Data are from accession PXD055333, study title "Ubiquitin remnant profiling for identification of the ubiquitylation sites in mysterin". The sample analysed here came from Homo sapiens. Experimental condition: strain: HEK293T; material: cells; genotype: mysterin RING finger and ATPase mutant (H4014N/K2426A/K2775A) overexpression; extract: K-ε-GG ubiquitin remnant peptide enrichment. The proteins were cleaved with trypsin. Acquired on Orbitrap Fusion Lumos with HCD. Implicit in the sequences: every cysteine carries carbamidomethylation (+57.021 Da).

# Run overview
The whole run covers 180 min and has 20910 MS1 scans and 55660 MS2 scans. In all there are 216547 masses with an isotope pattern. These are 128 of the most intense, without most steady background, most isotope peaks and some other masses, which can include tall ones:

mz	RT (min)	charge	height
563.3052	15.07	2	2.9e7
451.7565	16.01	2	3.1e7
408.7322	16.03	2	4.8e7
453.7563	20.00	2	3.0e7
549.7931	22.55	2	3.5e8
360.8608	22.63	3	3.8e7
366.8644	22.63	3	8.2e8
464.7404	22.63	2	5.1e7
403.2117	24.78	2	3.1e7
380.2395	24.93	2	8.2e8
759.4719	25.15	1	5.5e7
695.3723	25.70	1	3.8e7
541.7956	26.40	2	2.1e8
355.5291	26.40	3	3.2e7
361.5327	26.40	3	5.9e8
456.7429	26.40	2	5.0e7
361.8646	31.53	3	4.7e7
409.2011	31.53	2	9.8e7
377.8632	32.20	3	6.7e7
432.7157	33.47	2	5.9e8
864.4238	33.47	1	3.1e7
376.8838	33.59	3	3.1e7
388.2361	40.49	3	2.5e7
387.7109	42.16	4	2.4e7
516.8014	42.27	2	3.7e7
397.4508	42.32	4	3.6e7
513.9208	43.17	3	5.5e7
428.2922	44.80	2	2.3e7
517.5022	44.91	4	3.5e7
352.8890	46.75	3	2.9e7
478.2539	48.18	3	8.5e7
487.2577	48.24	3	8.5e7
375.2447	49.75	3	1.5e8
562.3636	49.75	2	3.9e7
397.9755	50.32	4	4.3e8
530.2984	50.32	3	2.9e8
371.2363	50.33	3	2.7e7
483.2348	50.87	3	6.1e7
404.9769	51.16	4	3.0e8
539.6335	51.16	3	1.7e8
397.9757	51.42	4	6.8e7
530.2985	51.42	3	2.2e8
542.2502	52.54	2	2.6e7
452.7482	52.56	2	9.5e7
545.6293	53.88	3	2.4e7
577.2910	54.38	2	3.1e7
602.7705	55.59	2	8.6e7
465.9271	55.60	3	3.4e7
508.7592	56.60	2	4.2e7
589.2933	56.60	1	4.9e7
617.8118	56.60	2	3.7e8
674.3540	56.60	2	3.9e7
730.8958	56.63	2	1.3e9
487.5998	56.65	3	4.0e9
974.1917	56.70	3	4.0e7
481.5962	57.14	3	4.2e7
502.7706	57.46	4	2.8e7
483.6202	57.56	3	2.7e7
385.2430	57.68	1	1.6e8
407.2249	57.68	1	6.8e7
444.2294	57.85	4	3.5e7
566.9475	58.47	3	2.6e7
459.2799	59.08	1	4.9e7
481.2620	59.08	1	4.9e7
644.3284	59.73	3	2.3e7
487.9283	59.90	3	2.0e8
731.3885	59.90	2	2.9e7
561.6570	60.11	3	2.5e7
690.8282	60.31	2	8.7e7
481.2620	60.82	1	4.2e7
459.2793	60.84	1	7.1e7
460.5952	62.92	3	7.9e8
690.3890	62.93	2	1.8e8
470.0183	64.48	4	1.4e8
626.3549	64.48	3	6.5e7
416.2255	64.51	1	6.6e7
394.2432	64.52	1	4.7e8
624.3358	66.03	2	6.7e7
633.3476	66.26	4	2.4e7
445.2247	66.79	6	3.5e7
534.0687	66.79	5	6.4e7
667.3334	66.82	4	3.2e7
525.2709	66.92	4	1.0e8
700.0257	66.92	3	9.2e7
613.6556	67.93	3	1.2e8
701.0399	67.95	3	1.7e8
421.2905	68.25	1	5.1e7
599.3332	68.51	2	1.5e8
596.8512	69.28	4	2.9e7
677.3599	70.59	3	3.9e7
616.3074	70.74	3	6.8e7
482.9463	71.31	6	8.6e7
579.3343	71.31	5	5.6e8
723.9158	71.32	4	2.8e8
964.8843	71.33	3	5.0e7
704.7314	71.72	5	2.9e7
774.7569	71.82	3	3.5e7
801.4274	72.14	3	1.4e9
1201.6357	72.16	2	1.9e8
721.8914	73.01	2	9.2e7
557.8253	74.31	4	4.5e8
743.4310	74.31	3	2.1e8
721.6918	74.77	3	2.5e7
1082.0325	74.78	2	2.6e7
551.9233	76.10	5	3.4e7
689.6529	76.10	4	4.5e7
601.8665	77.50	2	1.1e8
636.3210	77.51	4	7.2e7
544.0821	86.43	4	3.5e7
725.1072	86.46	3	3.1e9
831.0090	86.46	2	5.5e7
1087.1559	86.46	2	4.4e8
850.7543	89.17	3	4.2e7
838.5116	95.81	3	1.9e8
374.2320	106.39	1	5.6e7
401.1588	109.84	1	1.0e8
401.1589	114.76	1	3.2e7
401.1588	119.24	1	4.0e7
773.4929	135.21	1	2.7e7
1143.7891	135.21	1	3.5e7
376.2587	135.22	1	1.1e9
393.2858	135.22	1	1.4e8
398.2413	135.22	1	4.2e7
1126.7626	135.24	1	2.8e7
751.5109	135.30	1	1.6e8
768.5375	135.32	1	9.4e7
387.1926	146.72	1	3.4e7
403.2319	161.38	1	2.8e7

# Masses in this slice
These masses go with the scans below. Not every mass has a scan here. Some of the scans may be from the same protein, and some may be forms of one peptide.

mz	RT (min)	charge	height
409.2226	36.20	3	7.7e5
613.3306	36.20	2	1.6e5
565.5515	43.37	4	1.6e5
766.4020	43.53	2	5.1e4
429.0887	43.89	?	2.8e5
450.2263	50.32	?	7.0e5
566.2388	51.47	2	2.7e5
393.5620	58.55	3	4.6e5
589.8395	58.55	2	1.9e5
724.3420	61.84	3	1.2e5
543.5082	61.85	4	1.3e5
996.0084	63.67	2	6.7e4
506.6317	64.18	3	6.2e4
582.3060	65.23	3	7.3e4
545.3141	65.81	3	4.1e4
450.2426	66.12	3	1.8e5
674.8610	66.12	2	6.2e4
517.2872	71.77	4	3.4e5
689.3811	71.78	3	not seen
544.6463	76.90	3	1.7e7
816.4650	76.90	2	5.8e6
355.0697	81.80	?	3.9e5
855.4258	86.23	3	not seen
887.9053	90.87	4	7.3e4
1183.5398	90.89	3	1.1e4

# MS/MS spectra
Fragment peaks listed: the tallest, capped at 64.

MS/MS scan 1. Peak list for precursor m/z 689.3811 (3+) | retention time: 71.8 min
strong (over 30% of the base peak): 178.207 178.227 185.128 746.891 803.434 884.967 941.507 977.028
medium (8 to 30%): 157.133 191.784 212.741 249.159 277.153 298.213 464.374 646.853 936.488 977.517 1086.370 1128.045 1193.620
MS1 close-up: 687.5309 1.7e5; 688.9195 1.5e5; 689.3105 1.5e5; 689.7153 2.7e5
Fragment assignments: y6+ = 936.488; y8+ +EK = 1193.620; y9++ +V = 646.853; y11++ +AE = 746.891; y12++ +L = 803.434; y13++ +Y = 884.967; y14++ +L = 941.507; y15++ +A = 977.028; b2+ +LA = 185.128; b3+ +L = 298.213; a2+ = 157.133; int(LY-CO) = 249.159; int(LY) = 277.153
Plausible peptides: {"LALYLAEVEKQDK[GG]YLR": "highly likely, 95%"}
From: OTU domain-containing protein 1 (OTUD1, Q5VV17)

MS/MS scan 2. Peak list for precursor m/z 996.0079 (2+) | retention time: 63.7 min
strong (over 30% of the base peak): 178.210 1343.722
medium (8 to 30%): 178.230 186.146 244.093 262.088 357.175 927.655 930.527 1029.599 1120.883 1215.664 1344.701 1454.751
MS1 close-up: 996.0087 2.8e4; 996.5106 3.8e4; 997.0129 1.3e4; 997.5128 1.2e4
Fragment assignments: y7+ = 930.527; y8+ +V = 1029.599; y10+ +DA = 1215.664; y12+ +GA = 1343.722; b3+ +IDQ = 357.175; y13-NH3+ = 1454.751; int(DQ) = 244.093
Plausible peptides: {"IDQYQGADAVGLEEK[GG]IK": "highly likely, 85%", "none of these": "less likely, 15%"}
From: Thioredoxin-like protein 1 (TXNL1, O43396)

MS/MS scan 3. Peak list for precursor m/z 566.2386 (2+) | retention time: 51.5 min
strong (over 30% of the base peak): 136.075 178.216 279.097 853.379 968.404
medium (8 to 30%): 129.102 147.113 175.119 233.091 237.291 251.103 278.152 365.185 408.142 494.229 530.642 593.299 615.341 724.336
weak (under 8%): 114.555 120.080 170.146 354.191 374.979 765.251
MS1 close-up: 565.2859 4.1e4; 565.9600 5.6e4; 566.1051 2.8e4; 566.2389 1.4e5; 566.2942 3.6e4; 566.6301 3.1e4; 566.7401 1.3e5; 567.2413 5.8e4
Fragment assignments: y1+ +K = 147.113; y2+ +M = 278.152; y3+ +S = 365.185; y4+ +E = 494.229; y5+ +V = 593.299; y6+ +M = 724.336; y7+ +E = 853.379; y8+ +D = 968.404; b2+ +YD = 279.097; b3+ +E = 408.142; y1-H2O+ = 129.102; a2+ = 251.103; Imm-Y = 136.075
Plausible peptides: {"YDEMVESMK": "almost certain, 99%"}
From: 14-3-3 protein epsilon (YWHAE, P62258)

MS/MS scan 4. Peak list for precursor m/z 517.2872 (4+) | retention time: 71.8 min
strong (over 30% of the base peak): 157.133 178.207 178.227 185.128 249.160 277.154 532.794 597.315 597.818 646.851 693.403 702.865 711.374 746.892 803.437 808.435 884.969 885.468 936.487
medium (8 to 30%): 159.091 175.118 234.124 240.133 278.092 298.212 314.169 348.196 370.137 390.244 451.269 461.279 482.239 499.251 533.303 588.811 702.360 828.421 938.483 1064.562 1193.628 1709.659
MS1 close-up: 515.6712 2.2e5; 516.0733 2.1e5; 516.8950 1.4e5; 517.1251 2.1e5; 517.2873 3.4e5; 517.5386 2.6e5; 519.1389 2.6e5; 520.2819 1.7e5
Same neutral mass as scan 1, in a different charge state and at about the same time. Shared peaks include scan 1's b2+, b3+, y6+, y8+, y9++, y11++, y12++ and y13++.
Fragment assignments: y1+ +R = 175.118; y3+ +YL = 451.269; y4+ +K[GG] = 693.403; y5+ +D = 808.435; y6+ +Q = 936.487; y7++ +K = 532.794; y8+ +E = 1193.628; y8++ = 597.315; y9++ +V = 646.851; y10++ +E = 711.374; y11++ +A = 746.892; y12++ +L = 803.437; y13++ +Y = 884.969; b2+ +LA = 185.128; b3+ +L = 298.212; b4+ +Y = 461.279; y8-NH3++ = 588.811; y10-H2O++ = 702.360; y10-NH3++ = 702.865; a2+ = 157.133; int(LY-CO) = 249.160; int(LY) = 277.154; int(LAE) = 314.169; y8++ M+1 = 597.818; y13++ M+1 = 885.468
Plausible peptides: {"LALYLAEVEKQDK[GG]YLR": "almost certain, 99%"}
From: OTU domain-containing protein 1 (OTUD1, Q5VV17)

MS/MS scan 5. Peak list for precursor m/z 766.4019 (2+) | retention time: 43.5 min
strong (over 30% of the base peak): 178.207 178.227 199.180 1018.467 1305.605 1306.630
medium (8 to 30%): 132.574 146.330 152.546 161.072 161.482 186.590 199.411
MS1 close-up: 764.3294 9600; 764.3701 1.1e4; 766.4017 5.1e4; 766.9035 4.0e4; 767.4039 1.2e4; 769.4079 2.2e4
Fragment assignments: y7+ = 1018.467; y10+ +SSI = 1305.605; a2+ = 199.180
Plausible peptides: {"IISSIEQK[GG]EENK": "about even, 45%", "IISSIEQKEENK[GG]": "less likely, 15%", "none of these": "about even, 40%"}
From: 14-3-3 protein epsilon (YWHAE, P62258), if the peptide is right

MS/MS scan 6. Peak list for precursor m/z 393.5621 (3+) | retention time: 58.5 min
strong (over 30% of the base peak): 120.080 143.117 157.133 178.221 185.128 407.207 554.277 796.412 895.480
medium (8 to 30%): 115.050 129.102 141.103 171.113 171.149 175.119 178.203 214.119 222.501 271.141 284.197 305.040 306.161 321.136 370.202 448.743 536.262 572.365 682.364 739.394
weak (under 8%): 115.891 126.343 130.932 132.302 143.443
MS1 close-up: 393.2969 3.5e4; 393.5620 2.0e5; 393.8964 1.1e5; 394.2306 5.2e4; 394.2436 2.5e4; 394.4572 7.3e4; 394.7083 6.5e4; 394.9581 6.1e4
Fragment assignments: y1+ +R = 175.119; y2+ +M = 306.161; y3+ +T = 407.207; y4+ +F = 554.277; y5+ +K[GG] = 796.412; y6+ +V = 895.480; b2+ +LA = 185.128; b3+ +V = 284.197; y4-H2O+ = 536.262; a2+ = 157.133; int(AV-CO) = 143.117; int(AV) = 171.113; Imm-F = 120.080
Plausible peptides: {"LAVVK[GG]FTMR": "almost certain, 99%"}
From: Thioredoxin-like protein 1 (TXNL1, O43396)

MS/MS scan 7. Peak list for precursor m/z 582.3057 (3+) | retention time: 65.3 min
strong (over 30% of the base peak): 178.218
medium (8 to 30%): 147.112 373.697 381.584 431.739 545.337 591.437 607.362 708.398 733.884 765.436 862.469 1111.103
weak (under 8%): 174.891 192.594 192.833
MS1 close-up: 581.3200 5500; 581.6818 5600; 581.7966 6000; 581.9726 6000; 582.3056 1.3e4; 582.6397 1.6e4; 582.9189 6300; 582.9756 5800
Fragment assignments: y5+ = 545.337; y6+ +Y = 708.398; y8+ +PG = 862.469; y8++ = 431.739
Plausible peptides: {"YSIK[GG]YNPGYVLASR": "highly likely, 90%"}
From: 5'-3' exoribonuclease 1 (XRN1, Q8IZH2)

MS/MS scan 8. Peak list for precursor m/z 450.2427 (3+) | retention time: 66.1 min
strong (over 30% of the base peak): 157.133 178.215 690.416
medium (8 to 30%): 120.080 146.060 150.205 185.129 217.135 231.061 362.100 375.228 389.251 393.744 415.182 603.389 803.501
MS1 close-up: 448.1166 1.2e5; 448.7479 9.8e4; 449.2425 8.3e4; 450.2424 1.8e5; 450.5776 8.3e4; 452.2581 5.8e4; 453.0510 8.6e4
Fragment assignments: y2+ +K[GG]K = 389.251; y4+ +TL = 603.389; y5+ +S = 690.416; y6+ +I = 803.501; b2+ +AL = 185.129; b4+ +DD = 415.182; y6-NH3++ = 393.744; a2+ = 157.133; int(DD) = 231.061; int(DDM) = 362.100
Plausible peptides: {"ALDDMISTLK[GG]K": "highly likely, 90%", "ALDDMISTLKK[GG]": "less likely, 10%"}
From: T-complex protein 1 subunit gamma (CCT3, P49368)

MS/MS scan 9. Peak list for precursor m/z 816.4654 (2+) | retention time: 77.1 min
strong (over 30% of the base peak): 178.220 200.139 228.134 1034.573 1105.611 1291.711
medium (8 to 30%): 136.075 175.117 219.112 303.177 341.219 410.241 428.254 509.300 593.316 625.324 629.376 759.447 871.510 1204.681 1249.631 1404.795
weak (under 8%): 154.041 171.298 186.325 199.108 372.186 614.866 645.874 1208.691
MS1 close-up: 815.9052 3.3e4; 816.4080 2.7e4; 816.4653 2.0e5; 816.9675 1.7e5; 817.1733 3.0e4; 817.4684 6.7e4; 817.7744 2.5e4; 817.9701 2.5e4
Fragment assignments: y1+ +R = 175.117; y3+ +GA = 303.177; y6+ +NVI = 629.376; y7+ +K[GG] = 871.510; y8+ +Y = 1034.573; y9+ +A = 1105.611; y10+ +V = 1204.681; y11+ +S = 1291.711; y12+ +L = 1404.795; y13++ +L = 759.447; b2+ +NL = 228.134; b3+ +L = 341.219; b4+ +S = 428.254; b4-H2O+ = 410.241; a2+ = 200.139; Imm-Y = 136.075
Plausible peptides: {"NLLSVAYK[GG]NVIGAR": "almost certain, 99%"}
From: 14-3-3 protein epsilon (YWHAE, P62258)

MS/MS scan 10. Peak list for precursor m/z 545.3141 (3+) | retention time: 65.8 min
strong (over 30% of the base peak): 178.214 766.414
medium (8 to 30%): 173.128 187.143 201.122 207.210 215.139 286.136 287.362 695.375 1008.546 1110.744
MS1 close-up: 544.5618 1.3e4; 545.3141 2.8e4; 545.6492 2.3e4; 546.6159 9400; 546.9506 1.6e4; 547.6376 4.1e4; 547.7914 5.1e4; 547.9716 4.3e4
Fragment assignments: y6+ = 695.375; y7+ +A = 766.414; y8+ +K[GG] = 1008.546; b2+ +LT = 215.139; a2+ = 187.143; int(TV-CO) = 173.128; int(TV) = 201.122
Plausible peptides: {"LTVAQIK[GG]AGYQSLK": "highly likely, 90%"}
From: Poly [ADP-ribose] polymerase 2 (PARP2, Q9UGN5)

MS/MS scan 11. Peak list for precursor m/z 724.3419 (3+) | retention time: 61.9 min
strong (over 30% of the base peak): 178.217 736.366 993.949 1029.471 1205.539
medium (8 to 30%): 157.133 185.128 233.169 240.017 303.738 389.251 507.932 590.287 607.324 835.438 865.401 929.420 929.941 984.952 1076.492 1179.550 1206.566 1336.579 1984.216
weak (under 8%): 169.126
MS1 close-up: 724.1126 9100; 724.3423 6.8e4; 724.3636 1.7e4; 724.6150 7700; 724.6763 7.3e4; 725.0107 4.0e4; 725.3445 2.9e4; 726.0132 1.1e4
Fragment assignments: y2+ +K[GG]K = 389.251; y4+ +SM = 607.324; y5+ +E = 736.366; y6+ +V = 835.438; y13++ = 865.401; y14++ +Q = 929.420; y15++ +E = 993.949; y16++ +A = 1029.471; b2+ +LA = 185.128; b9+ = 1076.492; b10+ +E = 1205.539; b11+ +M = 1336.579; y4-NH3+ = 590.287; y15-H2O++ = 984.952; a2+ = 157.133
Plausible peptides: {"LAEQAERYDEMVESMK[GG]K": "highly likely, 95%"}
From: 14-3-3 protein epsilon (YWHAE, P62258)

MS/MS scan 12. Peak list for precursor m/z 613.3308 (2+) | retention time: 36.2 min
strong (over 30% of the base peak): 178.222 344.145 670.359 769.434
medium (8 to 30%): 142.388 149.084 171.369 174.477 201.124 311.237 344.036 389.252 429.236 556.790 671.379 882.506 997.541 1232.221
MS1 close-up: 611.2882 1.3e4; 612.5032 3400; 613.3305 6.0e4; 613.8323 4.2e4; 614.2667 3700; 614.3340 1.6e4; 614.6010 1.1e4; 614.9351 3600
Fragment assignments: y2+ +K[GG]K = 389.252; y5+ +SGH = 670.359; y6+ +V = 769.434; y7+ +I = 882.506; y8+ +D = 997.541; y9++ +D = 556.790; b3+ +IDD = 344.145; a2+ = 201.124
Plausible peptides: {"IDDIVSGHK[GG]K": "highly likely, 85%", "IDDIVSGHKK[GG]": "less likely, 15%"}
From: T-complex protein 1 subunit gamma (CCT3, P49368)

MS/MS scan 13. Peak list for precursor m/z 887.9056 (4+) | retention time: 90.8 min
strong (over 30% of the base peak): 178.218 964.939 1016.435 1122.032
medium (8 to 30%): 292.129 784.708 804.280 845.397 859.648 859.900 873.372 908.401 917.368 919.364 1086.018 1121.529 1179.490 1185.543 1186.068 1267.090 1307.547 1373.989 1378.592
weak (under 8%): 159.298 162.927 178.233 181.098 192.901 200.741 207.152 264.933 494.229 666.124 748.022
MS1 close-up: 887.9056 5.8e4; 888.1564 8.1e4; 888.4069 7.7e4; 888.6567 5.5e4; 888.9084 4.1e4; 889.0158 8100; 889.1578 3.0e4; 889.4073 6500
Fragment assignments: y4+ = 494.229; y15++ = 908.401; y16++ +L = 964.939; y17++ +K[GG] = 1086.018; y18++ +A = 1121.529; y18+++ = 748.022; y19++ +Q = 1185.543; y20++ +Y = 1267.090; b6+ = 804.280; b7+ +L = 917.368; b8+ +V = 1016.435; b9+ +Y = 1179.490; b10+ +Q = 1307.547; b11+ +A = 1378.592; int(YQ) = 292.129; y18++ M+1 = 1122.032
Plausible peptides: {"[Acetyl]-MDDREDLVYQAK[GG]LAEQAERYDEMVESMK": "highly likely, 90%"}
From: 14-3-3 protein epsilon (YWHAE, P62258)

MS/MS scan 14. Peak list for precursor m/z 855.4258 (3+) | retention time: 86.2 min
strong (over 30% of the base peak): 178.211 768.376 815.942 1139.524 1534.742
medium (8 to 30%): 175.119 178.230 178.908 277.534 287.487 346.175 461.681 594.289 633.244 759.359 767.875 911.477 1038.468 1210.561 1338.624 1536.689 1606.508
Fragment assignments: y1+ +R = 175.119; y7+ = 1038.468; y8+ +T = 1139.524; y9+ +A = 1210.561; y10+ +Q = 1338.624; y12+ +PV = 1534.742; y12++ = 767.875; b3-H2O+ = 346.175; b5-H2O+ = 594.289; y12++ M+1 = 768.376
Plausible peptides: {"ISYFTFIGTPVQATNMNDFK[GG]R": "highly likely, 90%"}
From: Thioredoxin-like protein 1 (TXNL1, O43396)

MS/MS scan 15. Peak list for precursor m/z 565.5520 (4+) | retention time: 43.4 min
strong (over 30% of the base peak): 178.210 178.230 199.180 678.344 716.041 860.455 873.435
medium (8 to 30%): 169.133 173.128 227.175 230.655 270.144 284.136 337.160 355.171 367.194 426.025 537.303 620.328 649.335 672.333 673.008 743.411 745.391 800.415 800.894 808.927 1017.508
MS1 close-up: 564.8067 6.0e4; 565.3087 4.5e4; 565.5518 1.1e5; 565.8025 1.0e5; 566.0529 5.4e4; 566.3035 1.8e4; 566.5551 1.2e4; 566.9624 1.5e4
Fragment assignments: y7+ = 860.455; y13++ = 808.927; y14++ +E = 873.435; y15+++ +I = 620.328; y16+++ +S = 649.335; y17+++ +S = 678.344; y18+++ +I = 716.041; b2+ +II = 227.175; y11-NH3++ = 672.333; y13-NH3++ = 800.415; a2+ = 199.180
Plausible peptides: {"IISSIEQKEENKGGEDK[GG]LK": "more likely than not, 75%", "IISSIEQK[GG]EENKGGEDKLK": "less likely, 5%", "none of these": "less likely, 20%"}
From: 14-3-3 protein epsilon (YWHAE, P62258), if the peptide is right

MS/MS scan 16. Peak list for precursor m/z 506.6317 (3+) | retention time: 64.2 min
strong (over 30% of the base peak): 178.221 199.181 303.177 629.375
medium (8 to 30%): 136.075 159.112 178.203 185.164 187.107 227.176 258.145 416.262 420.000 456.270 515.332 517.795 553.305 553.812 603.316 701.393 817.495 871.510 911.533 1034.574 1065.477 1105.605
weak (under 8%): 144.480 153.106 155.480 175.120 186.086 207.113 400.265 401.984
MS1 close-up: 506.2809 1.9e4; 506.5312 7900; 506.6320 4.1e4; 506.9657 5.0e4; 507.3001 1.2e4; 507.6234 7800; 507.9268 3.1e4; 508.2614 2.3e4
Compared with scan 9, this peptide measures about 114.04 Da lighter. Shared peaks include scan 9's y1+, y3+, y6+, y7+, y8+ and y9+. Shifted by that mass: that scan's b3+ to 227.176 (b2+ here).
Fragment assignments: y1+ +R = 175.120; y3+ +GA = 303.177; y4+ +I = 416.262; y5+ +V = 515.332; y6+ +N = 629.375; y7+ +K[GG] = 871.510; y8+ +Y = 1034.574; y8++ = 517.795; y9+ +A = 1105.605; y9++ = 553.305; b2+ +LL = 227.176; a2+ = 199.181; int(SV-CO) = 159.112; int(SV) = 187.107; int(SVA) = 258.145; Imm-Y = 136.075; y9++ M+1 = 553.812
Plausible peptides: {"LLSVAYK[GG]NVIGAR": "almost certain, 99%"}
From: 14-3-3 protein epsilon (YWHAE, P62258)

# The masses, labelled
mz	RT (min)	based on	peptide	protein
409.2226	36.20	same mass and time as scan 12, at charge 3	IDDIVSGHK[GG]K (site uncertain)	CCT3
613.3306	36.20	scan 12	IDDIVSGHK[GG]K (site uncertain)	CCT3
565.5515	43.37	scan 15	IISSIEQKEENKGGEDK[GG]LK (uncertain)	YWHAE, if the peptide is right
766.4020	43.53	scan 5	IISSIEQK[GG]EENK (only a guess)	YWHAE, if the peptide is right
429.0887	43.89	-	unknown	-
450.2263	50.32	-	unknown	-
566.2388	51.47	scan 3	YDEMVESMK	YWHAE
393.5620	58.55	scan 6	LAVVK[GG]FTMR	TXNL1
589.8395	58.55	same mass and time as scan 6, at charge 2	LAVVK[GG]FTMR	TXNL1
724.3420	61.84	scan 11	LAEQAERYDEMVESMK[GG]K	YWHAE
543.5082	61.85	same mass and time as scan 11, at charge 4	LAEQAERYDEMVESMK[GG]K	YWHAE
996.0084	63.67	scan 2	IDQYQGADAVGLEEK[GG]IK	TXNL1
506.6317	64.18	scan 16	LLSVAYK[GG]NVIGAR	YWHAE
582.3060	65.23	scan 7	YSIK[GG]YNPGYVLASR	XRN1
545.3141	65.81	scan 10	LTVAQIK[GG]AGYQSLK	PARP2
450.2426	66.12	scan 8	ALDDMISTLK[GG]K (site uncertain)	CCT3
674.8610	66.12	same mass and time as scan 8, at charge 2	ALDDMISTLK[GG]K (site uncertain)	CCT3
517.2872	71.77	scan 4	LALYLAEVEKQDK[GG]YLR	OTUD1
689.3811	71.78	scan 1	LALYLAEVEKQDK[GG]YLR	OTUD1
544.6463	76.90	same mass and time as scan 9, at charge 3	NLLSVAYK[GG]NVIGAR	YWHAE
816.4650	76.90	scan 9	NLLSVAYK[GG]NVIGAR	YWHAE
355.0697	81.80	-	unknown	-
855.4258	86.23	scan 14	ISYFTFIGTPVQATNMNDFK[GG]R	TXNL1
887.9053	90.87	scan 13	[Acetyl]-MDDREDLVYQAK[GG]LAEQAERYDEMVESMK	YWHAE
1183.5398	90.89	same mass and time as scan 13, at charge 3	[Acetyl]-MDDREDLVYQAK[GG]LAEQAERYDEMVESMK	YWHAE

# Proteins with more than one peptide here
- Scans 2, 6 and 14: 3 peptides of Thioredoxin-like protein 1 (TXNL1, O43396). These scans cover residues 24-32, 88-104 and 260-280 of its 289 residues.
- Scans 3, 9, 11, 13 and 16: 5 peptides of 14-3-3 protein epsilon (YWHAE, P62258). These scans cover residues 1-29 and 43-56 of its 255 residues. Scans 5 and 15 may belong here too.
- Scans 8 and 12: 2 peptides of T-complex protein 1 subunit gamma (CCT3, P49368). These scans cover residues 129-139 and 519-528 of its 545 residues.